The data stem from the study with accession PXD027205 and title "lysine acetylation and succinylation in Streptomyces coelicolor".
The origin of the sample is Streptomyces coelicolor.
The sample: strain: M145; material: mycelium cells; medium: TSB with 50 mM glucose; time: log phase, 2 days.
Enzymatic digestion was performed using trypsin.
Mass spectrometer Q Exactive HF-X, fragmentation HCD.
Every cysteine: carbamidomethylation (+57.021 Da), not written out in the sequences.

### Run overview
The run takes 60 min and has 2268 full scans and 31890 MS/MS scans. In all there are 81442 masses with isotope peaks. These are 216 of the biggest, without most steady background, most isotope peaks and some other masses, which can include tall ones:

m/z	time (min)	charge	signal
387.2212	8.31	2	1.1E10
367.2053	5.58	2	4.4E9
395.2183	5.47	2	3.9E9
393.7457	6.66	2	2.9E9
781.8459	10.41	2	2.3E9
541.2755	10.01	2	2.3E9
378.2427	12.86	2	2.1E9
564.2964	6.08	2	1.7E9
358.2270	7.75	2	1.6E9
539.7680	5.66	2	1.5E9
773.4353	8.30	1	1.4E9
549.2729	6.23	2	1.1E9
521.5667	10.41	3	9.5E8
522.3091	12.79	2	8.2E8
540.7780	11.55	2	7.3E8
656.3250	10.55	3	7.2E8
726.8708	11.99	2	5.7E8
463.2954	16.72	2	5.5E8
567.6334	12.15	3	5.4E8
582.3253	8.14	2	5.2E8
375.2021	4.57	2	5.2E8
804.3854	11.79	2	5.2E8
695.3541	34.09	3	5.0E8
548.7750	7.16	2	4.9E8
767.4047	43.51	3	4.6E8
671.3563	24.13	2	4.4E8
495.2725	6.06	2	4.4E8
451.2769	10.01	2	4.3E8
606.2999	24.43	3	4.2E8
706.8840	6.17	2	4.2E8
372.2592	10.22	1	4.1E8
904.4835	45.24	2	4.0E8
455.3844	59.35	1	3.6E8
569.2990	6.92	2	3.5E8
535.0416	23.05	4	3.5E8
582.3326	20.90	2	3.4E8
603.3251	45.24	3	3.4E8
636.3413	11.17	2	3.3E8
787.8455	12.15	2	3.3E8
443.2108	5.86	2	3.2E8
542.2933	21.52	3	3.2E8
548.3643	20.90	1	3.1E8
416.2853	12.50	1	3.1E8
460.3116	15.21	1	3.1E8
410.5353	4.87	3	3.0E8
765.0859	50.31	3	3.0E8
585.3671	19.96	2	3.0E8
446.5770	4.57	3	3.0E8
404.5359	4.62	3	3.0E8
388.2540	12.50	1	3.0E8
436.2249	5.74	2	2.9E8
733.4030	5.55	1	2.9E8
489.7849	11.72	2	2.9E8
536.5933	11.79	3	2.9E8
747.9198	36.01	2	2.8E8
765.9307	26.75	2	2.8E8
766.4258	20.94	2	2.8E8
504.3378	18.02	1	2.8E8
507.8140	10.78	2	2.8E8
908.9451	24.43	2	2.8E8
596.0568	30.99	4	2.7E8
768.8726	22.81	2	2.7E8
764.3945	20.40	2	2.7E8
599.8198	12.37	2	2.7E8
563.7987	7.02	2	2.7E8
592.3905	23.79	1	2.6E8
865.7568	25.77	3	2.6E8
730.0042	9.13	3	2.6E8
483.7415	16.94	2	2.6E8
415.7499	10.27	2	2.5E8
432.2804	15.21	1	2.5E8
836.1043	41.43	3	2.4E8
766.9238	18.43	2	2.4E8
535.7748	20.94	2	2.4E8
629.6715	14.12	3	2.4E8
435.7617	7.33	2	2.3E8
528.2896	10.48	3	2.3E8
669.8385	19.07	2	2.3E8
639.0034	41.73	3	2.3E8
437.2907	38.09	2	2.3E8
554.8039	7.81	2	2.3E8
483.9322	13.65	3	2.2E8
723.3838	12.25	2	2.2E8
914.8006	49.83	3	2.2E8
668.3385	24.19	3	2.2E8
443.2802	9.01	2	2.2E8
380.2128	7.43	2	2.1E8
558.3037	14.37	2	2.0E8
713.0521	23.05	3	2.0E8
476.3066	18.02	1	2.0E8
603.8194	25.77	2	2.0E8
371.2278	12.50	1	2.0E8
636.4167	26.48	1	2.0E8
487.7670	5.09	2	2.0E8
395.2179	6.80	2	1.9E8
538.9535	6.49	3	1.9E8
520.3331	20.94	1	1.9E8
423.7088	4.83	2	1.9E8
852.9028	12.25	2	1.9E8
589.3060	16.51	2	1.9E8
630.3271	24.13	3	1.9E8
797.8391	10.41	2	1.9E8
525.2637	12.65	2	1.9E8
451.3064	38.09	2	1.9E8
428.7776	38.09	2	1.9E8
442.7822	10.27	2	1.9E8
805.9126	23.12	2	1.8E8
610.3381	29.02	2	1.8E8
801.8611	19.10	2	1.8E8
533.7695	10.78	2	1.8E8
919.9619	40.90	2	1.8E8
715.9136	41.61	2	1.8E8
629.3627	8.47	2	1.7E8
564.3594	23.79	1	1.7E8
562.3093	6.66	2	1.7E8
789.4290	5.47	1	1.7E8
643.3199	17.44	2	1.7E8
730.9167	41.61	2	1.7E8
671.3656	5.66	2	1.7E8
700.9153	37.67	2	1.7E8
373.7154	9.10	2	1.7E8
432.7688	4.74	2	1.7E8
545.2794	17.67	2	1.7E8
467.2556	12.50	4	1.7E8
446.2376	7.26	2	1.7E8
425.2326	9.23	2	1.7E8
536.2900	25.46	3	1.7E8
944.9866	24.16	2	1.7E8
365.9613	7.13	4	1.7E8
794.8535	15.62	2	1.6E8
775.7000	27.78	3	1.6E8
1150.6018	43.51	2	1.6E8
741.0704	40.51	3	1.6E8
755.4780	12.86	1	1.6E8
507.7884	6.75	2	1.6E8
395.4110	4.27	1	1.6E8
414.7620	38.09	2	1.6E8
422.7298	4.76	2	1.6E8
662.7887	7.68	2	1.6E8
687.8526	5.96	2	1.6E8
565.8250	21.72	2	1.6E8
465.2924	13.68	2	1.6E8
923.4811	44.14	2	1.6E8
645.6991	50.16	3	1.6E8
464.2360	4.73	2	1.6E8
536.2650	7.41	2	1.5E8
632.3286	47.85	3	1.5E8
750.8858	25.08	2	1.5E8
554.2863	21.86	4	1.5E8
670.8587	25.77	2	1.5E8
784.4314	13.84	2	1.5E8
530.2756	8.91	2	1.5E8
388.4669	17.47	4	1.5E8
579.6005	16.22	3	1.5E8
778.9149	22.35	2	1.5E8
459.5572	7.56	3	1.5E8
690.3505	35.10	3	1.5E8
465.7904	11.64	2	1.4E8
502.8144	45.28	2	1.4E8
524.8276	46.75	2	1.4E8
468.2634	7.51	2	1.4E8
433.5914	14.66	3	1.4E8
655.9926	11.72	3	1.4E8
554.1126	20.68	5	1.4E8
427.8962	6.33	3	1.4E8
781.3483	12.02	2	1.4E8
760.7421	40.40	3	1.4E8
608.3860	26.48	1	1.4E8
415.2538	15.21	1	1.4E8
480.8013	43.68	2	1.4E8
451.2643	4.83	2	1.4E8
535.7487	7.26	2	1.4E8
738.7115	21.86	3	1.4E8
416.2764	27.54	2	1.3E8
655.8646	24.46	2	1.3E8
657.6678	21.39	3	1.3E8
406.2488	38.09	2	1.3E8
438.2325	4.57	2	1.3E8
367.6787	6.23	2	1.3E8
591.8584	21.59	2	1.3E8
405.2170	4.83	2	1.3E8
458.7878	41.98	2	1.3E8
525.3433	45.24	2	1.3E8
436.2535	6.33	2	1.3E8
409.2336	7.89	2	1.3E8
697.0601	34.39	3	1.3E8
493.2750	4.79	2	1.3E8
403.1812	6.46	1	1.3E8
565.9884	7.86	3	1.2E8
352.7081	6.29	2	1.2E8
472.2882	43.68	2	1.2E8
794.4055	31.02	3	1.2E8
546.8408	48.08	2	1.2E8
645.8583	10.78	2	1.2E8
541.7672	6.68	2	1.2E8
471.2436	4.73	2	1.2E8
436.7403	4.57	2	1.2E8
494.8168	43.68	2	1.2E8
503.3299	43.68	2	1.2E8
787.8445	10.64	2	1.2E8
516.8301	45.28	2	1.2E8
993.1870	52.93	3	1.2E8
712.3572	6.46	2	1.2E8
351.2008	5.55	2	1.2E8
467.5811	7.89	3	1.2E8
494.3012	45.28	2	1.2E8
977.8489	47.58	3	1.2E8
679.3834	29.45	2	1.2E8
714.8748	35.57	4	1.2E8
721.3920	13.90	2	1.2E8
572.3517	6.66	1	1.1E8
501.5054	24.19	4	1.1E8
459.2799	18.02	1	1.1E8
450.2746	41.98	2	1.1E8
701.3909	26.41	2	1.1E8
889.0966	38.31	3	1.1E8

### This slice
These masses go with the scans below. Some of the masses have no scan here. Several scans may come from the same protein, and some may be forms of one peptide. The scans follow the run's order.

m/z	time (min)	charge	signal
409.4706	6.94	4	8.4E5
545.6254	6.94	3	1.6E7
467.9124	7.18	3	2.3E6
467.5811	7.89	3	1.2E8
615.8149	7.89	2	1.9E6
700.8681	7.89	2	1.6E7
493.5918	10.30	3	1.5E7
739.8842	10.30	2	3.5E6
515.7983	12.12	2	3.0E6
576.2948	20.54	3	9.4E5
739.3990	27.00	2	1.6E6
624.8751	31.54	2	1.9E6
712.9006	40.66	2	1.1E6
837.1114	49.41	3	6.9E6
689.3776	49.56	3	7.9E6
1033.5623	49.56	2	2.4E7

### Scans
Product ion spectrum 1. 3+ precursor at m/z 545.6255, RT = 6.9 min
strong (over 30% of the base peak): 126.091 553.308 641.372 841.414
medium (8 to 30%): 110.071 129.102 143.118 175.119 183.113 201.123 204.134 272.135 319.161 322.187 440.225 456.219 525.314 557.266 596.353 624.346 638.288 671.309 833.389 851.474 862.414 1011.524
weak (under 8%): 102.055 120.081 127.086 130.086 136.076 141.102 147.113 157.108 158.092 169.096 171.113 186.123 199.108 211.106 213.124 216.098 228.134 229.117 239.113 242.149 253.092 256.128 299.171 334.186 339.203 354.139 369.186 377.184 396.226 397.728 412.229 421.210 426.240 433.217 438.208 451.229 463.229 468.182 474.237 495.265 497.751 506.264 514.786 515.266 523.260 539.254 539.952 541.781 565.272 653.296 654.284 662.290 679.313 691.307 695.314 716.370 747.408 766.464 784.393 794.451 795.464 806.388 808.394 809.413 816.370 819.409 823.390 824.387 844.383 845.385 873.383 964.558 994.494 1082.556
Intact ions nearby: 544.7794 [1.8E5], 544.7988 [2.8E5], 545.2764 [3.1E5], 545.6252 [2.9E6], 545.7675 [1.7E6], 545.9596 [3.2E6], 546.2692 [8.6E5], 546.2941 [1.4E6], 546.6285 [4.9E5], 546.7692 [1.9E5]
Suggested sequence: RDPALAK[Acetyl]GLNTHDGK - 0.99
Source protein: Alanine dehydrogenase (SCO1773, Q9S227)
Fragment annotation:
y1: 147.113
y2: 204.134
y3: 319.161
y4: 456.219
y5: 557.266
y6: 671.309
y7: 784.393
y8: 841.414
y8++: 421.210
y9: 1011.524
y9++: 506.264
y10: 1082.556
y10++: 541.781
b2: 272.135
b3: 369.186
b4: 440.225
b5: 553.308
b6: 624.346
b7: 794.451
b7++: 397.728
b8: 851.474
b8++: 426.240
b9: 964.558
b13++: 716.370
y1-H2O: 129.102
y1-NH3: 130.086
y2-H2O: 186.123
y4-H2O: 438.208
y5-H2O: 539.254
y6-H2O: 653.296
y6-NH3: 654.284
y8-NH3: 824.387
y9-NH3: 994.494
y9-NH3++: 497.751
a4: 412.229
a5: 525.314
a6: 596.353
prec-NH3+++: 539.952
AK[Acetyl]G internal: 299.171
THD internal: 354.139
NTHD internal: 468.182
imm(H): 110.071
imm(K(ac)-NH3): 126.091
imm(K(ac)): 143.118

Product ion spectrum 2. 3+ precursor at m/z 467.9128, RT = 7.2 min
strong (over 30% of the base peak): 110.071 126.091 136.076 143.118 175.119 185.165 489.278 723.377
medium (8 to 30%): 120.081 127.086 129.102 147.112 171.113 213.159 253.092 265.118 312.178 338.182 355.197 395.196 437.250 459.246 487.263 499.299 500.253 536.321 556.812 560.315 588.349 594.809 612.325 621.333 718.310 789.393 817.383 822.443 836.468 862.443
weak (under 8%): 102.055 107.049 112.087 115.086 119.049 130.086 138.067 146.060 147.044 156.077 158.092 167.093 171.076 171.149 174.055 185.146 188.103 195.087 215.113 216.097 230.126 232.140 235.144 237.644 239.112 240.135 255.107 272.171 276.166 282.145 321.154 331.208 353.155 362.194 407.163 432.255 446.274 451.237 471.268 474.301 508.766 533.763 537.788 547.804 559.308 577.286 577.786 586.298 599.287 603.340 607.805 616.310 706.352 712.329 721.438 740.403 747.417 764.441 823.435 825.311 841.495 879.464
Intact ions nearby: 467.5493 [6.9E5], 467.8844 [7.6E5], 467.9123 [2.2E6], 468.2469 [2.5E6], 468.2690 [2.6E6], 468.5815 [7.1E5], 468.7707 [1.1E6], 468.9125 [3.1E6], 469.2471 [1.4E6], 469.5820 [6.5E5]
Suggested sequence: GLNTHDGK[Carbamyl]VVYR - 0.90
Source protein: Alanine dehydrogenase (SCO1773, Q9S227)
Fragment annotation:
y1: 175.119
y2: 338.182
y3: 437.250
y4: 536.321
y6: 764.441
y7: 879.464
y8++: 508.766
y10++: 616.310
b2: 171.113
y1-NH3: 158.092
y2-NH3: 321.154
y6-NH3: 747.417
y7-NH3: 862.443
y8-NH3++: 500.253
y10-NH3++: 607.805
a2: 143.118
NTH internal: 353.155
imm(H): 110.071
imm(R-NH3): 112.087
imm(Y): 136.076

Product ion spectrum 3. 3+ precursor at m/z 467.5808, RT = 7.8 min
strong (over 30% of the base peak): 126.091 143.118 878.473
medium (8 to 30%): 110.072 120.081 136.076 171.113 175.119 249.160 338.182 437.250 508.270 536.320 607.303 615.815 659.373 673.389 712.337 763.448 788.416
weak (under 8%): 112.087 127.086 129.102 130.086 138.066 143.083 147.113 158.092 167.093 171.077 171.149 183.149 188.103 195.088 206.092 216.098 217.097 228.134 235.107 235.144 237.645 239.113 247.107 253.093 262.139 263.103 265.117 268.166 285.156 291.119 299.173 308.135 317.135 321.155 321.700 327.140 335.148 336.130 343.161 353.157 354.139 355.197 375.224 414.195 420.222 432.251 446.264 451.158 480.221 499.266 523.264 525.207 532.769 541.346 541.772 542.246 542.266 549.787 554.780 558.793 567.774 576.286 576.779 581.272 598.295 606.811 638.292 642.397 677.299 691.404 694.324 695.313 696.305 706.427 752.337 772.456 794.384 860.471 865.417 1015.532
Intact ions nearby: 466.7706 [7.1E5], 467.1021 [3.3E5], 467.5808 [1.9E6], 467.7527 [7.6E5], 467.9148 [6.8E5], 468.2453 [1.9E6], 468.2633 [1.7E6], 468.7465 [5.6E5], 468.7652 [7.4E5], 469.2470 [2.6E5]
Compared with scan 2, the neutral mass is about 1.00 Da lighter. Recurring here: scan 2's b2, y1, y2, y3 and y4. Shifted by that mass, divided by the ion's charge: that scan's y6 to 763.448, y7 to 878.473, y8++ to 508.270, y10++ to 615.815.
Suggested sequence: GLNTHDGK[Acetyl]VVYR - 0.99
Source protein: Alanine dehydrogenase (SCO1773, Q9S227)
Fragment annotation:
y1: 175.119
y2: 338.182
y3: 437.250
y4: 536.320
y5: 706.427
y6: 763.448
y7: 878.473
y8: 1015.532
y8++: 508.270
y9++: 558.793
y10++: 615.815
b2: 171.113
b3: 285.156
b5: 523.264
b6: 638.292
b7: 695.313
b8: 865.417
y1-NH3: 158.092
y2-NH3: 321.155
y3-NH3: 420.222
y7-H2O: 860.471
y8-H2O++: 499.266
y9-H2O++: 549.787
y10-H2O++: 606.811
y10-NH3++: 607.303
b7-H2O: 677.299
a2: 143.118
NT-CO internal: 188.103
NT internal: 216.098
LN internal: 228.134
TH internal: 239.113
HD internal: 253.093
NTH-H2O internal: 335.148
THD-H2O internal: 336.130
DGK[Acetyl] internal: 343.161
NTH internal: 353.157
THD internal: 354.139
HDGK[Acetyl] internal: 480.221
imm(H): 110.072
imm(R-NH3): 112.087
imm(K(ac)-NH3): 126.091
imm(Y): 136.076

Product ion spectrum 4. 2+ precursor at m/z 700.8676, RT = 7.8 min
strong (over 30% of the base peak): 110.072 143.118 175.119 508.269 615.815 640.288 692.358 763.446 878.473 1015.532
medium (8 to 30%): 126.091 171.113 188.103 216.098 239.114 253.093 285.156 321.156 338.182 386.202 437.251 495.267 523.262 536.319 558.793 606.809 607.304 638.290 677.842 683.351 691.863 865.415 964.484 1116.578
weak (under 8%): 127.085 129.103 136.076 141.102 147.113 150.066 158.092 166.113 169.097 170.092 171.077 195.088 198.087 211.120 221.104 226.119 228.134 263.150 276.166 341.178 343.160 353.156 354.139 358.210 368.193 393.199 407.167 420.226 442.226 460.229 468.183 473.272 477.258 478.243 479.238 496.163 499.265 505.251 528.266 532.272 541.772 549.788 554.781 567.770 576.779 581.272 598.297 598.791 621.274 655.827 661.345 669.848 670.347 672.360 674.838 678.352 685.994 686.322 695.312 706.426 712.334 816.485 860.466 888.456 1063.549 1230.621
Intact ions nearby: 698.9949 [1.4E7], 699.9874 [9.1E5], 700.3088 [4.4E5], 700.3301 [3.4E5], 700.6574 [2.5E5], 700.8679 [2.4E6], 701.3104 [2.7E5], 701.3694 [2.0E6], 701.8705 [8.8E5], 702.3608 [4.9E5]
The same neutral mass as scan 3, in a different charge state and at about the same time. Shared peaks include that scan's y4, y5, y6, y7, y8, y8++, y9++ and y10++.
Suggested sequence: GLNTHDGK[Acetyl]VVYR - 0.99
Source protein: Alanine dehydrogenase (SCO1773, Q9S227)
Fragment annotation:
y1: 175.119
y2: 338.182
y3: 437.251
y4: 536.319
y5: 706.426
y6: 763.446
y7: 878.473
y8: 1015.532
y8++: 508.269
y9: 1116.578
y9++: 558.793
y10: 1230.621
y10++: 615.815
y11++: 672.360
b2: 171.113
b3: 285.156
b4: 386.202
b5: 523.262
b6: 638.290
b7: 695.312
b8: 865.415
b9: 964.484
b10: 1063.549
y1-NH3: 158.092
y2-NH3: 321.156
y3-NH3: 420.226
y7-H2O: 860.466
y8-H2O++: 499.265
y9-H2O++: 549.788
y10-H2O++: 606.809
y10-NH3++: 607.304
b4-H2O: 368.193
b5-H2O: 505.251
a2: 143.118
a4: 358.210
a5: 495.267
prec-H2O++: 691.863
prec-NH3++: 692.358
NT-CO internal: 188.103
NT-H2O internal: 198.087
TH-CO internal: 211.120
NT internal: 216.098
TH-H2O internal: 221.104
LN internal: 228.134
TH internal: 239.114
HD internal: 253.093
DGK[Acetyl] internal: 343.160
NTH internal: 353.156
THD internal: 354.139
NTHD internal: 468.183
imm(H): 110.072
imm(K(ac)-NH3): 126.091
imm(Y): 136.076

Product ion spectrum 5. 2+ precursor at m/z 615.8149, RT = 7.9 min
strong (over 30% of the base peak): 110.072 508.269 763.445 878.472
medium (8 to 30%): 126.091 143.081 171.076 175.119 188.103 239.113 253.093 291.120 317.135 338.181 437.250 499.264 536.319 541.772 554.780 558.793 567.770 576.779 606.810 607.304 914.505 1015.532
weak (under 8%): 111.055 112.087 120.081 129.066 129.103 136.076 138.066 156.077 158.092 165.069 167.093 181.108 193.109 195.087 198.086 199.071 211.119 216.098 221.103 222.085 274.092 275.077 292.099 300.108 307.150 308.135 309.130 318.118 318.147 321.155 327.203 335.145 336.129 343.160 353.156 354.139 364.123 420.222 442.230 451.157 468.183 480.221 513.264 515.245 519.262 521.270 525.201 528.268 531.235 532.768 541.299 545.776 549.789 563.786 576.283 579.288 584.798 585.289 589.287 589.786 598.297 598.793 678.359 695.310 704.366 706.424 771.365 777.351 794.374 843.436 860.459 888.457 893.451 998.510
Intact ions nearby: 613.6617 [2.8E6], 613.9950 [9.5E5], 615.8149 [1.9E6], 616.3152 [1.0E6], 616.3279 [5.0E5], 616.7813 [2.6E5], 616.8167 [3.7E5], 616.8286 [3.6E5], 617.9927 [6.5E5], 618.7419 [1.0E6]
Against scan 3, this peptide measures about 170.11 Da lighter. The two peak together, so the shorter may have broken off the longer in the ion source. The peaks in common include that scan's y3, y4, y5, y6, y7, y8, y8++ and y9++. Moved by the same mass: scan 3's b5 to 353.156 (b3 here), b6 to 468.183 (b4 here), b7 to 525.201 (b5 here), b8 to 695.310 (b6 here).
Suggested sequence: NTHDGK[Acetyl]VVYR - 0.99
Source protein: Alanine dehydrogenase (SCO1773, Q9S227)
Fragment annotation:
y1: 175.119
y2: 338.181
y3: 437.250
y4: 536.319
y5: 706.424
y6: 763.445
y7: 878.472
y8: 1015.532
y8++: 508.269
y9++: 558.793
b2: 216.098
b3: 353.156
b4: 468.183
b5: 525.201
b6: 695.310
b7: 794.374
b8: 893.451
y1-NH3: 158.092
y2-NH3: 321.155
y3-NH3: 420.222
y7-H2O: 860.459
y8-NH3: 998.510
y8-H2O++: 499.264
y9-H2O++: 549.789
b2-H2O: 198.086
b2-NH3: 199.071
b3-H2O: 335.145
b3-NH3: 336.129
b4-NH3: 451.157
b7-NH3: 777.351
a2: 188.103
prec-H2O++: 606.810
prec-NH3++: 607.304
TH-CO internal: 211.119
TH-H2O internal: 221.103
TH internal: 239.113
HD internal: 253.093
GK[Acetyl]V internal: 327.203
DGK[Acetyl] internal: 343.160
THD internal: 354.139
DGK[Acetyl]V internal: 442.230
HDGK[Acetyl] internal: 480.221
imm(H): 110.072
imm(R-NH3): 112.087
imm(K(ac)-NH3): 126.091
imm(Y): 136.076

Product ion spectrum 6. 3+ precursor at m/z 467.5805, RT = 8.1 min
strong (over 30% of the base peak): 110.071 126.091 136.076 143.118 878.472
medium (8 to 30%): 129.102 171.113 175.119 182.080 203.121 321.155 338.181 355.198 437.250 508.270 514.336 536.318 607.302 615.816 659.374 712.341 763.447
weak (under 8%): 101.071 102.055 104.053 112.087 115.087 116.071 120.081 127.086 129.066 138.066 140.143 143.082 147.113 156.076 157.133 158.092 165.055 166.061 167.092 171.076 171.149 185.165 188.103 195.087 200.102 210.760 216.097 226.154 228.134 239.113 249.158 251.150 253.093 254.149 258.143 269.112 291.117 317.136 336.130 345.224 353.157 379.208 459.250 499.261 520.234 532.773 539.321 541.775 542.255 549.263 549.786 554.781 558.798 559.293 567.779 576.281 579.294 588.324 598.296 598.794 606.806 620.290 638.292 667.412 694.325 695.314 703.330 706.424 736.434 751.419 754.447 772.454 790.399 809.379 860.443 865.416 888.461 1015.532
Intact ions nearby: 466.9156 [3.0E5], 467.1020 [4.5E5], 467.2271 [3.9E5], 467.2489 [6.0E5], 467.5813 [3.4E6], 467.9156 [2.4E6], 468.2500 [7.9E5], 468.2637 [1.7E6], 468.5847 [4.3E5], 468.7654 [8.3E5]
Same precursor as scan 3 and at about the same time. Recurring here: scan 3's y4, y5, y6, y7, y8, y8++, y9++ and y10++.
Suggested sequence: GLNTHDGK[Acetyl]VVYR - 0.99
Source protein: Alanine dehydrogenase (SCO1773, Q9S227)
Fragment annotation:
y1: 175.119
y2: 338.181
y3: 437.250
y4: 536.318
y5: 706.424
y6: 763.447
y7: 878.472
y8: 1015.532
y8++: 508.270
y9++: 558.798
y10++: 615.816
b2: 171.113
b6: 638.292
b7: 695.314
b8: 865.416
y1-NH3: 158.092
y2-NH3: 321.155
y8-H2O++: 499.261
y9-H2O++: 549.786
y10-H2O++: 606.806
y10-NH3++: 607.302
a2: 143.118
NT-CO internal: 188.103
NT internal: 216.097
LN internal: 228.134
TH internal: 239.113
HD internal: 253.093
NTH internal: 353.157
imm(H): 110.071
imm(R-NH3): 112.087
imm(K(ac)-NH3): 126.091
imm(Y): 136.076

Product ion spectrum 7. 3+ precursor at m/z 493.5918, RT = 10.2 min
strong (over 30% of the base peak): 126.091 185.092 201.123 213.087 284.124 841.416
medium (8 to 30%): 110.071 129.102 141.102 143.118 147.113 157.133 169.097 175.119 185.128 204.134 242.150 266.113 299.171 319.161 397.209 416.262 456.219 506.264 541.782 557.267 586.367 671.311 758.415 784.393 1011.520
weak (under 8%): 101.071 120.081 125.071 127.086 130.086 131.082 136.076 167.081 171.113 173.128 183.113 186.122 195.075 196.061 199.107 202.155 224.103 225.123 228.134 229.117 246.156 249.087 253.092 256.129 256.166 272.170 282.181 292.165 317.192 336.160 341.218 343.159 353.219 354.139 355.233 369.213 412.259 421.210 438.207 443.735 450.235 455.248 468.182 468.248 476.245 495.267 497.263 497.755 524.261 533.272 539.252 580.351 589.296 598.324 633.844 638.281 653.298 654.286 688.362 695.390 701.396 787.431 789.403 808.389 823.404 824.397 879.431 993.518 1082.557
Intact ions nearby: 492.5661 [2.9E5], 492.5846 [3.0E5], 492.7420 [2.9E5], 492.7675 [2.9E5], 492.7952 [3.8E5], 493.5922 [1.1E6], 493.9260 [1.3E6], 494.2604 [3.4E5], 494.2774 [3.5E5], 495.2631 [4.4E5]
Relative to scan 1, this peptide measures about 156.10 Da lighter. Shared peaks include scan 1's y6, y7, y8, y8++, y9, y9++, y10 and y10++. Shifted by that mass: that scan's b3 to 213.087 (b2 here), b4 to 284.124 (b3 here), b5 to 397.209 (b4 here), b6 to 468.248 (b5 here).
Suggested sequence: DPALAK[Acetyl]GLNTHDGK - 0.99
Source protein: Alanine dehydrogenase (SCO1773, Q9S227)
Fragment annotation:
y1: 147.113
y2: 204.134
y3: 319.161
y4: 456.219
y5: 557.267
y6: 671.311
y6++: 336.160
y7: 784.393
y8: 841.416
y8++: 421.210
y9: 1011.520
y9++: 506.264
y10: 1082.557
y10++: 541.782
y11++: 598.324
y12++: 633.844
y13+++: 455.248
b2: 213.087
b3: 284.124
b4: 397.209
b5: 468.248
y1-H2O: 129.102
y1-NH3: 130.086
y2-H2O: 186.122
y4-H2O: 438.207
y5-H2O: 539.252
y6-H2O: 653.298
y6-NH3: 654.286
y8-H2O: 823.404
y8-NH3: 824.397
y9-H2O: 993.518
y9-H2O++: 497.263
y9-NH3++: 497.755
y10-NH3++: 533.272
b2-H2O: 195.075
b3-H2O: 266.113
b5-H2O: 450.235
a2: 185.092
a3: 256.129
a4: 369.213
PA-CO internal: 141.102
AL-CO internal: 157.133
PA internal: 169.097
GL internal: 171.113
AL internal: 185.128
K[Acetyl]G internal: 228.134
AK[Acetyl] internal: 242.150
HD internal: 253.092
ALA internal: 256.166
PAL internal: 282.181
AK[Acetyl]G internal: 299.171
K[Acetyl]GL internal: 341.218
PALA internal: 353.219
THD internal: 354.139
LAK[Acetyl] internal: 355.233
NTHD internal: 468.182
imm(H): 110.071
imm(K(ac)-NH3): 126.091
imm(K(ac)): 143.118

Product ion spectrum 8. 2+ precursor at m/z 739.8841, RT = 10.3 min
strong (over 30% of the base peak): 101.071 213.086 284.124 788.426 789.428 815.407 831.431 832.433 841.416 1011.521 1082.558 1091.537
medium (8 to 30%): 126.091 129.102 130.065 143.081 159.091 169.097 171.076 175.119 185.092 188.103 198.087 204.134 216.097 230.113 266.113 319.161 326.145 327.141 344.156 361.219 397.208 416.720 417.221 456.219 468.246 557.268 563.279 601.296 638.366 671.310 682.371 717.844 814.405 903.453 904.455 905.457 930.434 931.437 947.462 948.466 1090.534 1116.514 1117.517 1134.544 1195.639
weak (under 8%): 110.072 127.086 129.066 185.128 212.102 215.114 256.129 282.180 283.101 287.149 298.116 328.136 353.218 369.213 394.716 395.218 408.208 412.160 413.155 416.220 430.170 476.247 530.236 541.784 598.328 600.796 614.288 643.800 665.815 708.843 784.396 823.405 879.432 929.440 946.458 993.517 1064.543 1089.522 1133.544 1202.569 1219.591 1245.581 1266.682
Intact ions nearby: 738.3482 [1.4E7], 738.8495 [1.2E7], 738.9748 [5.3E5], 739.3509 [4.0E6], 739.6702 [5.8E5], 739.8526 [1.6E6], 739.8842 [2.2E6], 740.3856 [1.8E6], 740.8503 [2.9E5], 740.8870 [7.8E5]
Same neutral mass as scan 7, at another charge and at about the same time. Shared peaks include that scan's y5, y6, y7, y8, y9, y10, y10++ and y11++.
Suggested sequence: DPALAK[Acetyl]GLNTHDGK - 0.99
Source protein: Alanine dehydrogenase (SCO1773, Q9S227)
Fragment annotation:
y2: 204.134
y3: 319.161
y4: 456.219
y5: 557.268
y6: 671.310
y7: 784.396
y8: 841.416
y9: 1011.521
y10: 1082.558
y10++: 541.784
y11: 1195.639
y11++: 598.328
y12: 1266.682
y13++: 682.371
b2: 213.086
b3: 284.124
b4: 397.208
b5: 468.246
y1-H2O: 129.102
y8-H2O: 823.405
y9-H2O: 993.517
y10-H2O: 1064.543
b3-H2O: 266.113
a2: 185.092
a3: 256.129
a4: 369.213
PAL internal: 282.180
PALA internal: 353.218
imm(H): 110.072
imm(K(ac)-NH3): 126.091

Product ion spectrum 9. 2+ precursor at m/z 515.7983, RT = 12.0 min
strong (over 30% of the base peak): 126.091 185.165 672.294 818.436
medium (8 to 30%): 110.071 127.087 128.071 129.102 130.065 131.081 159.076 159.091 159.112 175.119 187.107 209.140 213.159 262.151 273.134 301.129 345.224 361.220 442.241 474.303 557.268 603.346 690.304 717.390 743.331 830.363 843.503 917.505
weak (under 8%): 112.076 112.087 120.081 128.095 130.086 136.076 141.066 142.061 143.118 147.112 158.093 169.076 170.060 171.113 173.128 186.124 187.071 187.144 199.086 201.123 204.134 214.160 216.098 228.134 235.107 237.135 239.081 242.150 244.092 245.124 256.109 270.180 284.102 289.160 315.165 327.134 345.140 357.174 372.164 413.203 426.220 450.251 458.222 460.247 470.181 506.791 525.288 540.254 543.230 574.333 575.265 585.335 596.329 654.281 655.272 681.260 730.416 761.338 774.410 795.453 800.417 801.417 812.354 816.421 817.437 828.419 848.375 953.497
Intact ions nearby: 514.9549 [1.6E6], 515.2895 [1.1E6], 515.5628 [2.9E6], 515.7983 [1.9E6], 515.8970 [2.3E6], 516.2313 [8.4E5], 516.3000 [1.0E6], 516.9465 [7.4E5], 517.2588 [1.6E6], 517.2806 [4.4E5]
Suggested sequence: LVTNELVSR - 0.99
Source protein: Alanine dehydrogenase (SCO1773, Q9S227)
Fragment annotation:
y1: 175.119
y2: 262.151
y3: 361.220
y4: 474.303
y5: 603.346
y6: 717.390
y7: 818.436
y8: 917.505
b2: 213.159
y1-NH3: 158.093
y2-NH3: 245.124
y5-H2O: 585.335
y7-NH3: 801.417
y8-H2O++: 450.251
a2: 185.165
prec-H2O++: 506.791
VTN internal: 315.165
TNE internal: 345.140
NEL internal: 357.174
TNEL internal: 458.222
imm(R-NH3): 112.087
b2 isotope: 214.160

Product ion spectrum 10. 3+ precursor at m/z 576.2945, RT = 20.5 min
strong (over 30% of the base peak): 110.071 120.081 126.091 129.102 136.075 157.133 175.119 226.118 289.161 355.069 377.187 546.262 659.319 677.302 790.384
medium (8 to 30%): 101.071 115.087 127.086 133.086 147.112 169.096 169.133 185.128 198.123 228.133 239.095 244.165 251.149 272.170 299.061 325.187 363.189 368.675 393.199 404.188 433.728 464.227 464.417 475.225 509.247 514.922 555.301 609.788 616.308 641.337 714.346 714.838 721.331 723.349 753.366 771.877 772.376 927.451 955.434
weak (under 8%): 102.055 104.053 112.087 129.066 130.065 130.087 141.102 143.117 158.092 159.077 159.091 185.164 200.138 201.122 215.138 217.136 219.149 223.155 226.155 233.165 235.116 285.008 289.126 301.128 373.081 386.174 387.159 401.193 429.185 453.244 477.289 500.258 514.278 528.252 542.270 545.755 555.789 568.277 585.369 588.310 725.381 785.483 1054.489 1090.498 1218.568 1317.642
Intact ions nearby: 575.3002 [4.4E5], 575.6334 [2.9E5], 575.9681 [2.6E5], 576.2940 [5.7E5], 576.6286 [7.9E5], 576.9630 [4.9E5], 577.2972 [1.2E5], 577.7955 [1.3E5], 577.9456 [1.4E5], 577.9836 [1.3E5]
Suggested sequence: LAPQVGAYHLMAAN[Deamidated]GGR - 0.99
Source protein: Alanine dehydrogenase (SCO1773, Q9S227)
Fragment annotation:
y1: 175.119
y3: 289.161
y4: 404.188
y5: 475.225
y6: 546.262
y7: 677.302
y8: 790.384
y9: 927.451
y9++: 464.227
y10: 1090.498
y10++: 545.755
y12: 1218.568
y12++: 609.788
y13: 1317.642
y13++: 659.319
y14++: 723.349
y15++: 771.877
y15+++: 514.922
b2: 185.128
y1-NH3: 158.092
y4-NH3: 387.159
y14-NH3++: 714.838
a2: 157.133
GA internal: 129.066
AP-CO internal: 141.102
AP internal: 169.096
PQ-CO internal: 198.123
QV-CO internal: 200.138
HL-CO internal: 223.155
PQ internal: 226.118
QV internal: 228.133
HL internal: 251.149
YH internal: 301.128
PQV internal: 325.187
GAYH internal: 429.185
PQVGA internal: 453.244
PQVGAY internal: 616.308
imm(Q): 101.071
imm(M): 104.053
imm(H): 110.071
imm(R-NH3): 112.087
imm(Y): 136.075
y15++ isotope: 772.376

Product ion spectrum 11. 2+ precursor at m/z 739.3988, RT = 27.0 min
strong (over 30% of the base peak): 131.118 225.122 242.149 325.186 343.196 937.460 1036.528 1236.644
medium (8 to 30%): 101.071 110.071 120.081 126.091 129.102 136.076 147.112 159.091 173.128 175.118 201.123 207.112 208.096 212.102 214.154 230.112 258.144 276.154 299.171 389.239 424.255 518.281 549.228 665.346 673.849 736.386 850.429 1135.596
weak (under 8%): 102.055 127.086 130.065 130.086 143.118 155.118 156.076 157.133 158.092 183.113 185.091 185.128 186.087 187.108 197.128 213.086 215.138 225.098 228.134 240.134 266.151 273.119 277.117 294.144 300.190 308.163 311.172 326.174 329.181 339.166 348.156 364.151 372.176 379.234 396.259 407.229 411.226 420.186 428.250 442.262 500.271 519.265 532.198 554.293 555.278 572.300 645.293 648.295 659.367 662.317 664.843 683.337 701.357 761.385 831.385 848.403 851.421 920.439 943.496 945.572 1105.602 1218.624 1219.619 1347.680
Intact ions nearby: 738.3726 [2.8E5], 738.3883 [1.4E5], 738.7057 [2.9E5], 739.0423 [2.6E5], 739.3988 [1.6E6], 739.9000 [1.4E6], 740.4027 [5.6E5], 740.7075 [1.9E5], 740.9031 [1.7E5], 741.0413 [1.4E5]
Suggested sequence: IQTVVSNAFELEK - 0.99
Source protein: Alanine dehydrogenase (SCO1773, Q9S227)
Fragment annotation:
y1: 147.112
y2: 276.154
y3: 389.239
y4: 518.281
y5: 665.346
y6: 736.386
y7: 850.429
y8: 937.460
y9: 1036.528
y10: 1135.596
y11: 1236.644
b2: 242.149
b3: 343.196
b4: 442.262
y1-H2O: 129.102
y1-NH3: 130.086
y2-H2O: 258.144
y4-H2O: 500.271
y8-NH3: 920.439
y11-H2O: 1218.624
y11-NH3: 1219.619
y12-NH3: 1347.680
y12-H2O++: 673.849
b2-NH3: 225.122
b3-H2O: 325.186
b4-H2O: 424.255
a2: 214.154
NA-CO internal: 158.092
TV-CO internal: 173.128
TV-H2O internal: 183.113
NA internal: 186.087
VS internal: 187.108
TV internal: 201.123
QT-H2O internal: 212.102
QT internal: 230.112
SNA internal: 273.119
FE internal: 277.117
TVV internal: 300.190
QTV-H2O internal: 311.172
QTV internal: 329.181
AFE internal: 348.156
ELE internal: 372.176
SNAF internal: 420.186
QTVV internal: 428.250
imm(Q): 101.071
imm(E): 102.055
imm(F): 120.081

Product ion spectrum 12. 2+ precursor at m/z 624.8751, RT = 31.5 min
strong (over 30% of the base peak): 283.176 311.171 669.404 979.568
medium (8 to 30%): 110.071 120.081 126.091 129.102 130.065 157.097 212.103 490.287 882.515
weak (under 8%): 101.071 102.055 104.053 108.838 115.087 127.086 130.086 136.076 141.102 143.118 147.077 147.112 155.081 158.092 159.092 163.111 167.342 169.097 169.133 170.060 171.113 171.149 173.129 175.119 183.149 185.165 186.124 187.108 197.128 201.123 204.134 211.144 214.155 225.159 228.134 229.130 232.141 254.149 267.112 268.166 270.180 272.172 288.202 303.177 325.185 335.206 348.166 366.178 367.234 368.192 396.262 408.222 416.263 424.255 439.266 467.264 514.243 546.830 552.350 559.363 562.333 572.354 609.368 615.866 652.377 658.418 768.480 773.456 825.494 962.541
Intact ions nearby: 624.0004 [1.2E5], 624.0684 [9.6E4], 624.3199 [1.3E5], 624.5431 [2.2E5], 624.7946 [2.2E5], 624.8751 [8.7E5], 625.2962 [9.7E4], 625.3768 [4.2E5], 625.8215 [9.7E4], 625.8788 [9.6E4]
Suggested sequence: GVLPGGVPGVLAGR - 0.99
Source protein: Alanine dehydrogenase (SCO1773, Q9S227)
Fragment annotation:
y1: 175.119
y2: 232.141
y3: 303.177
y4: 416.263
y6: 572.354
y7: 669.404
y7++: 335.206
y9: 825.494
y10: 882.515
y11: 979.568
y11++: 490.287
y12++: 546.830
b2: 157.097
b3: 270.180
b4: 367.234
b5: 424.255
y1-NH3: 158.092
y7-NH3: 652.377
y11-NH3: 962.541
b7-H2O: 562.333
a2: 129.102
a5: 396.262
prec-H2O++: 615.866
PG-CO internal: 127.086
PG internal: 155.081
VP-CO internal: 169.133
LP-CO internal: 183.149
VP internal: 197.128
LP internal: 211.144
PGG internal: 212.103
GVP internal: 254.149
LPG internal: 268.166
PGGV internal: 311.171
LPGG internal: 325.185
PGGVP internal: 408.222

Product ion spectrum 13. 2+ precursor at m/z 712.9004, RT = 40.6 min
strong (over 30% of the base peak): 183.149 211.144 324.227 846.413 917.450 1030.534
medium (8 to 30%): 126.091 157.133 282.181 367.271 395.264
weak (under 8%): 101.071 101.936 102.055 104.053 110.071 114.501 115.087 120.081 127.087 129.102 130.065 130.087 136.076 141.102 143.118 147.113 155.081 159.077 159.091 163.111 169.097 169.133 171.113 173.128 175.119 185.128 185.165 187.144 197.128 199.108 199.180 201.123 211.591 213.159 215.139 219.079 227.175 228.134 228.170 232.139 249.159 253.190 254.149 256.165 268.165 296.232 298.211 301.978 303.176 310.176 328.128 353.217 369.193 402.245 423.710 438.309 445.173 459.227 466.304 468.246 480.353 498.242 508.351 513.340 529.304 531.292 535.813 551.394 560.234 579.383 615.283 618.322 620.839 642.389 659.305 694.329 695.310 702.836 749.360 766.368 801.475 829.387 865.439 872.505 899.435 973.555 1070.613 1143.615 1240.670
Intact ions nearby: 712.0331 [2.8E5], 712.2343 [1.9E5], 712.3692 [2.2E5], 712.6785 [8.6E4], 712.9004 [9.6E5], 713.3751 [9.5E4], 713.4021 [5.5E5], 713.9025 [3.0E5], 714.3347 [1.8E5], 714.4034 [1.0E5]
Suggested sequence: ALPLLAPMSEVAGR - 0.99
Source protein: Alanine dehydrogenase (SCO1773, Q9S227)
Fragment annotation:
y1: 175.119
y2: 232.139
y3: 303.176
y4: 402.245
y5: 531.292
y6: 618.322
y7: 749.360
y8: 846.413
y8++: 423.710
y9: 917.450
y9++: 459.227
y10: 1030.534
y11: 1143.615
y12: 1240.670
y12++: 620.839
b2: 185.128
b3: 282.181
b4: 395.264
b5: 508.351
b6: 579.383
y8-NH3: 829.387
y9-H2O: 899.435
a2: 157.133
a4: 367.271
a5: 480.353
a6: 551.394
AP-CO internal: 141.102
VA-CO internal: 143.118
AP internal: 169.097
VA internal: 171.113
LP-CO internal: 183.149
LL-CO internal: 199.180
LP internal: 211.144
MS internal: 219.079
LL internal: 227.175
VAG internal: 228.134
LLA internal: 298.211
LPL internal: 324.227
PMSE internal: 445.173
PMSEVA internal: 615.283
imm(E): 102.055
imm(M): 104.053

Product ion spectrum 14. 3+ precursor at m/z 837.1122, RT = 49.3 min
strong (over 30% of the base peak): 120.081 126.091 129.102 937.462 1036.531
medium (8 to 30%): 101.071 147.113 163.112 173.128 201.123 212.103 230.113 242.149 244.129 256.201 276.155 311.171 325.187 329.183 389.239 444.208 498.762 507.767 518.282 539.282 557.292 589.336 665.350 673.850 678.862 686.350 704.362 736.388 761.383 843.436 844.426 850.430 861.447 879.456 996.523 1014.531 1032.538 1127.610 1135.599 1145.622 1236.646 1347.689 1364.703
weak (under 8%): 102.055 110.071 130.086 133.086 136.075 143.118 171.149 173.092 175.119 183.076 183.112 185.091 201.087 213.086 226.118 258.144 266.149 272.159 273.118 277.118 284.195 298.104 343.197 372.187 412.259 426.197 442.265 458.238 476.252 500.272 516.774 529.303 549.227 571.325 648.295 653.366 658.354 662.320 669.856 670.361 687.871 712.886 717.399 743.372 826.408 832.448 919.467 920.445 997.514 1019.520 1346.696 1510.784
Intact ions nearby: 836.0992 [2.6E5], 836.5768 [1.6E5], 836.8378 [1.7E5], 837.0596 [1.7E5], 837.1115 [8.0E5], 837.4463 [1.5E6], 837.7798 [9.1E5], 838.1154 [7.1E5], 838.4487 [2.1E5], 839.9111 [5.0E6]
Against scan 11, the neutral mass is about 1031.53 Da heavier. Shared peaks include that scan's y4, y5, y6, y7, y8, y9, y10 and y11.
Suggested sequence: EADKIFGTK[Acetyl]IQTVVSNAFELEK - 0.99
Source protein: Alanine dehydrogenase (SCO1773, Q9S227)
Fragment annotation:
y1: 147.113
y2: 276.155
y3: 389.239
y4: 518.282
y5: 665.350
y6: 736.388
y7: 850.430
y8: 937.462
y9: 1036.531
y10: 1135.599
y11: 1236.646
y12: 1364.703
b2: 201.087
b4: 444.208
b5: 557.292
b6: 704.362
b7: 761.383
b9: 1032.538
b9++: 516.774
b10: 1145.622
b12++: 687.871
b18++: 996.523
y1-H2O: 129.102
y1-NH3: 130.086
y2-H2O: 258.144
y4-H2O: 500.272
y12-H2O: 1346.696
y12-NH3: 1347.689
y12-H2O++: 673.850
b2-H2O: 183.076
b3-H2O: 298.104
b4-H2O: 426.197
b5-H2O: 539.282
b6-H2O: 686.350
b7-H2O: 743.372
b7-H2O++: 372.187
b8-H2O: 844.426
b9-H2O: 1014.531
b9-H2O++: 507.767
b10-H2O: 1127.610
b12-H2O++: 678.862
a1: 102.055
a2: 173.092
TV-CO internal: 173.128
TV-H2O internal: 183.112
TV internal: 201.123
QT-H2O internal: 212.103
QT internal: 230.113
IQ internal: 242.149
DK internal: 244.129
K[Acetyl]I-CO internal: 256.201
TK[Acetyl] internal: 272.159
SNA internal: 273.118
FE internal: 277.118
K[Acetyl]I internal: 284.195
GTK[Acetyl]-H2O internal: 311.171
IQT-H2O internal: 325.187
GTK[Acetyl] internal: 329.183
IQT internal: 343.197
K[Acetyl]IQ internal: 412.259
GTK[Acetyl]I internal: 442.265
FGTK[Acetyl] internal: 476.252
imm(Q): 101.071
imm(F): 120.081
imm(K(ac)-NH3): 126.091
imm(K(ac)): 143.118

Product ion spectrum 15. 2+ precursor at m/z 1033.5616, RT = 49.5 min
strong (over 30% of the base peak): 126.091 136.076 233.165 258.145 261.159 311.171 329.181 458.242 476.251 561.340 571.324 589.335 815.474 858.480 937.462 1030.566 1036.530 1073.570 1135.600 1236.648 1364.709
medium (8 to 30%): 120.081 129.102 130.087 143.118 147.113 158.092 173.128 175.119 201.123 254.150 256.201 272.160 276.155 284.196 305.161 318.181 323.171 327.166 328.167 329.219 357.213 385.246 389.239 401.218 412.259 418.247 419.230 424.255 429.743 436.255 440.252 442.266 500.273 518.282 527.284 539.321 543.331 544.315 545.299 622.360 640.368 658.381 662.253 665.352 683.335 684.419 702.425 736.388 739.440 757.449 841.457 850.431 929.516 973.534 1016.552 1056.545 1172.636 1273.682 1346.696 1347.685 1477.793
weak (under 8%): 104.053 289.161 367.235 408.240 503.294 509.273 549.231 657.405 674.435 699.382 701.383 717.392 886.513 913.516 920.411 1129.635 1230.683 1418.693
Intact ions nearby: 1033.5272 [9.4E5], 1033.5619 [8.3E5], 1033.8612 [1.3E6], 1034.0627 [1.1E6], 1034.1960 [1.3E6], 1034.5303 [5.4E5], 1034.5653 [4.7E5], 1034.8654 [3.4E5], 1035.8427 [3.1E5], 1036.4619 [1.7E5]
Against scan 14, this peptide measures about 443.21 Da lighter. The peaks in common include that scan's y5, y6, y7, y8, y9, y10, y11 and y12. Shifted by that mass: scan 14's b6 to 261.159 (b2 here), b7 to 318.181 (b3 here), b9 to 589.335 (b5 here), b10 to 702.425 (b6 here).
Suggested sequence: IFGTK[Acetyl]IQTVVSNAFELEK - 0.99
Source protein: Alanine dehydrogenase (SCO1773, Q9S227)
Fragment annotation:
y1: 147.113
y2: 276.155
y3: 389.239
y4: 518.282
y5: 665.352
y6: 736.388
y7: 850.431
y8: 937.462
y9: 1036.530
y10: 1135.600
y11: 1236.648
y12: 1364.709
y13: 1477.793
b2: 261.159
b3: 318.181
b4: 419.230
b5: 589.335
b6: 702.425
y1-H2O: 129.102
y1-NH3: 130.087
y2-H2O: 258.145
y4-H2O: 500.273
y12-H2O: 1346.696
y12-NH3: 1347.685
b4-H2O: 401.218
b5-H2O: 571.324
b8-H2O: 913.516
a2: 233.165
a5: 561.340
GTK[Acetyl]-H2O internal: 311.171
GTK[Acetyl] internal: 329.181
TK[Acetyl]I-H2O internal: 367.235
TK[Acetyl]I internal: 385.246
K[Acetyl]IQ internal: 412.259
GTK[Acetyl]I internal: 442.266
FGTK[Acetyl] internal: 476.251
imm(F): 120.081
imm(K(ac)-NH3): 126.091
imm(K(ac)): 143.118

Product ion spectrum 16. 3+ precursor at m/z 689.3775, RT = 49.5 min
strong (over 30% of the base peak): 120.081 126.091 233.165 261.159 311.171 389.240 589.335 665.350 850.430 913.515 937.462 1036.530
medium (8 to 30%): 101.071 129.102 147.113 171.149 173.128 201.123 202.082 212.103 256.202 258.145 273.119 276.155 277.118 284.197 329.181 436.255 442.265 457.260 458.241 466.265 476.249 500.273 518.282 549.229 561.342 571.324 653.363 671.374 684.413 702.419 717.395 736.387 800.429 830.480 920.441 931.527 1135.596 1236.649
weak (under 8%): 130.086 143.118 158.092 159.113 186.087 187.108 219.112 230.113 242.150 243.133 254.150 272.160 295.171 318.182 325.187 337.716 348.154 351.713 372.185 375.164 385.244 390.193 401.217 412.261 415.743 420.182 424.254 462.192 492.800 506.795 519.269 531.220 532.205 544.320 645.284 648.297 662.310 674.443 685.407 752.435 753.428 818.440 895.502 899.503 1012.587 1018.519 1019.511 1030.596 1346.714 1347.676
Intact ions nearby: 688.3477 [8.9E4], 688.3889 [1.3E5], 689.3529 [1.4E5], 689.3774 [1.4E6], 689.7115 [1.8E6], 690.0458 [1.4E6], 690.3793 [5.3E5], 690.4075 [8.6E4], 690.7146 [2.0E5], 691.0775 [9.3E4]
The same neutral mass as scan 15, in a different charge state and at about the same time. The peaks in common include scan 15's y4, y5, y6, y7, y8, y9, y10 and y11.
Suggested sequence: IFGTK[Acetyl]IQTVVSNAFELEK - 0.99
Source protein: Alanine dehydrogenase (SCO1773, Q9S227)
Fragment annotation:
y1: 147.113
y2: 276.155
y3: 389.240
y4: 518.282
y5: 665.350
y6: 736.387
y7: 850.430
y8: 937.462
y9: 1036.530
y10: 1135.596
y11: 1236.649
b2: 261.159
b3: 318.182
b5: 589.335
b5++: 295.171
b6: 702.419
b6++: 351.713
b7: 830.480
b7++: 415.743
b8: 931.527
b8++: 466.265
b9: 1030.596
y1-H2O: 129.102
y1-NH3: 130.086
y2-H2O: 258.145
y4-H2O: 500.273
y8-NH3: 920.441
y9-H2O: 1018.519
y9-NH3: 1019.511
y12-NH3: 1347.676
b4-H2O: 401.217
b5-H2O: 571.324
b6-H2O: 684.413
b8-H2O: 913.515
b8-H2O++: 457.260
b9-H2O: 1012.587
b9-H2O++: 506.795
a2: 233.165
a5: 561.342
NA-CO internal: 158.092
VS-CO internal: 159.113
TV-CO internal: 173.128
NA internal: 186.087
VS internal: 187.108
TV internal: 201.123
SN internal: 202.082
QT-H2O internal: 212.103
AF internal: 219.112
QT internal: 230.113
IQ internal: 242.150
EL internal: 243.133
TK[Acetyl]-H2O internal: 254.150
K[Acetyl]I-CO internal: 256.202
TK[Acetyl] internal: 272.160
SNA internal: 273.119
FE internal: 277.118
K[Acetyl]I internal: 284.197
GTK[Acetyl]-H2O internal: 311.171
GTK[Acetyl] internal: 329.181
AFE internal: 348.154
VSNA internal: 372.185
TK[Acetyl]I internal: 385.244
GTK[Acetyl]I internal: 442.265
FGTK[Acetyl] internal: 476.249
imm(Q): 101.071
imm(F): 120.081
imm(K(ac)-NH3): 126.091
imm(K(ac)): 143.118

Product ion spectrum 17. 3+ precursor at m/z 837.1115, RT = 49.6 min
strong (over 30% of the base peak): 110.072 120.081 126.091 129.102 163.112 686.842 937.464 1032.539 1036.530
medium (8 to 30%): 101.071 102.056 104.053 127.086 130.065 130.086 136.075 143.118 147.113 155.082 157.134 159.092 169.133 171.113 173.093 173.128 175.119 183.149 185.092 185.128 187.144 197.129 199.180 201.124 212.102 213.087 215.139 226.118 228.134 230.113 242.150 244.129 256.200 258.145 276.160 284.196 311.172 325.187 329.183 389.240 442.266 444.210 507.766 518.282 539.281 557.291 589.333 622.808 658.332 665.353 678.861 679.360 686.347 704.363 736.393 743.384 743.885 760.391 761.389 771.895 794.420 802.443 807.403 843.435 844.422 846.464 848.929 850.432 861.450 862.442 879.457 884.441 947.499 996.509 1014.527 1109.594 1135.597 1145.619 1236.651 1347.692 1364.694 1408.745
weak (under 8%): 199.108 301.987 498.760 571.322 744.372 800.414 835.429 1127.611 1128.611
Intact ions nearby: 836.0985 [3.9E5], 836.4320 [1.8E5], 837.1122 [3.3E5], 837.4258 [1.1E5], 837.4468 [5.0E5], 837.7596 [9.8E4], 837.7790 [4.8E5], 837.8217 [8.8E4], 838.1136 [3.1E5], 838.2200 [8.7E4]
Same precursor as scan 14 and at about the same time. Shared peaks include that scan's y5, y6, y7, y8, y9, y10, y11 and y12.
Suggested sequence: EADKIFGTK[Acetyl]IQTVVSNAFELEK - 0.98
Source protein: Alanine dehydrogenase (SCO1773, Q9S227)
Fragment annotation:
y1: 147.113
y2: 276.160
y3: 389.240
y4: 518.282
y5: 665.353
y6: 736.393
y7: 850.432
y8: 937.464
y9: 1036.530
y10: 1135.597
y11: 1236.651
y12: 1364.694
b4: 444.210
b5: 557.291
b6: 704.363
b7: 761.389
b8: 862.442
b9: 1032.539
b10: 1145.619
y1-H2O: 129.102
y1-NH3: 130.086
y2-H2O: 258.145
y12-NH3: 1347.692
b5-H2O: 539.281
b6-H2O: 686.347
b8-H2O: 844.422
b9-H2O: 1014.527
b9-H2O++: 507.766
b10-H2O: 1127.611
b12-H2O++: 678.861
b12-NH3++: 679.360
a1: 102.056
a2: 173.093
TV-CO internal: 173.128
TV internal: 201.124
QT-H2O internal: 212.102
QT internal: 230.113
IQ internal: 242.150
DK internal: 244.129
K[Acetyl]I-CO internal: 256.200
K[Acetyl]I internal: 284.196
GTK[Acetyl]-H2O internal: 311.172
GTK[Acetyl] internal: 329.183
GTK[Acetyl]I internal: 442.266
imm(Q): 101.071
imm(F): 120.081
imm(K(ac)-NH3): 126.091
imm(K(ac)): 143.118
b10-H2O isotope: 1128.611

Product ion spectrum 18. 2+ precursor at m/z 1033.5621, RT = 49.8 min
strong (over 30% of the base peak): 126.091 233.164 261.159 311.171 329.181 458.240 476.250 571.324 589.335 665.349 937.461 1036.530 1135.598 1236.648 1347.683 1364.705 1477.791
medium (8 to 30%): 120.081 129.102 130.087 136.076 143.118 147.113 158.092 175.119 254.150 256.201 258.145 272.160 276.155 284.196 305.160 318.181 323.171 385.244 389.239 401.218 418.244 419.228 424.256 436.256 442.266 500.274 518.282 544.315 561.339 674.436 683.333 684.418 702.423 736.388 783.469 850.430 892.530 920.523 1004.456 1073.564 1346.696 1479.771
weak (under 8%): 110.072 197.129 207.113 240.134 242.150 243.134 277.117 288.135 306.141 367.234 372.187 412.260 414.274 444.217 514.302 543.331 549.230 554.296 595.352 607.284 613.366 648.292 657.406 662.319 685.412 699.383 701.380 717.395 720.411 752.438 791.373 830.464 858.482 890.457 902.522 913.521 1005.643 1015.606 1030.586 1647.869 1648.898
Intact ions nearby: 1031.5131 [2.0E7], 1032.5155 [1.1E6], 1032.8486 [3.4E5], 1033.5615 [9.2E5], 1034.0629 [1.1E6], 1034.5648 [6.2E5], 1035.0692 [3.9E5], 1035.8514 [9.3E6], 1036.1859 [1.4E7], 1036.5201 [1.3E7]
The same precursor as scan 15 and at about the same time. Recurring here: scan 15's y6, y7, y8, y9, y10, y11, y12 and y13.
Suggested sequence: IFGTK[Acetyl]IQTVVSNAFELEK - 0.99
Source protein: Alanine dehydrogenase (SCO1773, Q9S227)
Fragment annotation:
y1: 147.113
y2: 276.155
y3: 389.239
y4: 518.282
y5: 665.349
y6: 736.388
y7: 850.430
y8: 937.461
y9: 1036.530
y10: 1135.598
y11: 1236.648
y12: 1364.705
y13: 1477.791
b2: 261.159
b3: 318.181
b4: 419.228
b5: 589.335
b6: 702.423
b9: 1030.586
y1-H2O: 129.102
y1-NH3: 130.087
y2-H2O: 258.145
y4-H2O: 500.274
y12-H2O: 1346.696
y12-NH3: 1347.683
b4-H2O: 401.218
b5-H2O: 571.324
b8-H2O: 913.521
a2: 233.164
a5: 561.339
IQ internal: 242.150
EL internal: 243.134
TK[Acetyl]-H2O internal: 254.150
K[Acetyl]I-CO internal: 256.201
TK[Acetyl] internal: 272.160
FE internal: 277.117
K[Acetyl]I internal: 284.196
GTK[Acetyl]-H2O internal: 311.171
GTK[Acetyl] internal: 329.181
TK[Acetyl]I-H2O internal: 367.234
VSNA internal: 372.187
TK[Acetyl]I internal: 385.244
GTK[Acetyl]I internal: 442.266
FGTK[Acetyl] internal: 476.250
imm(F): 120.081
imm(K(ac)-NH3): 126.091
imm(K(ac)): 143.118

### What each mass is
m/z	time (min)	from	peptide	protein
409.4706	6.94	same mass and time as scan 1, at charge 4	RDPALAK[Acetyl]GLNTHDGK	Alanine dehydrogenase (Q9S227)
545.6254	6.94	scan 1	RDPALAK[Acetyl]GLNTHDGK	Alanine dehydrogenase (Q9S227)
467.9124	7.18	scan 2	GLNTHDGK[Carbamyl]VVYR	Alanine dehydrogenase (Q9S227)
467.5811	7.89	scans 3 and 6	GLNTHDGK[Acetyl]VVYR	Alanine dehydrogenase (Q9S227)
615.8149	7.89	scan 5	NTHDGK[Acetyl]VVYR	Alanine dehydrogenase (Q9S227)
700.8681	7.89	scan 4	GLNTHDGK[Acetyl]VVYR	Alanine dehydrogenase (Q9S227)
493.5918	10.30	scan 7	DPALAK[Acetyl]GLNTHDGK	Alanine dehydrogenase (Q9S227)
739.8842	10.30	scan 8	DPALAK[Acetyl]GLNTHDGK	Alanine dehydrogenase (Q9S227)
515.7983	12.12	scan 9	LVTNELVSR	Alanine dehydrogenase (Q9S227)
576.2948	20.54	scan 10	LAPQVGAYHLMAAN[Deamidated]GGR	Alanine dehydrogenase (Q9S227)
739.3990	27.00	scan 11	IQTVVSNAFELEK	Alanine dehydrogenase (Q9S227)
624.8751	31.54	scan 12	GVLPGGVPGVLAGR	Alanine dehydrogenase (Q9S227)
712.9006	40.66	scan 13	ALPLLAPMSEVAGR	Alanine dehydrogenase (Q9S227)
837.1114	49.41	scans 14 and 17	EADKIFGTK[Acetyl]IQTVVSNAFELEK	Alanine dehydrogenase (Q9S227)
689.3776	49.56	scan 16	IFGTK[Acetyl]IQTVVSNAFELEK	Alanine dehydrogenase (Q9S227)
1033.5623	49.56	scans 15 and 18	IFGTK[Acetyl]IQTVVSNAFELEK	Alanine dehydrogenase (Q9S227)

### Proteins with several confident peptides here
- Scans 1, 2, 3, 4, 5, 6, 7, 8, 9, 10, 11, 12, 13, 14, 15, 16, 17 and 18: 11 peptides of Alanine dehydrogenase (SCO1773, Q9S227). These scans cover residues 126-170, 206-227, 249-257 and 335-353 of its 371 residues.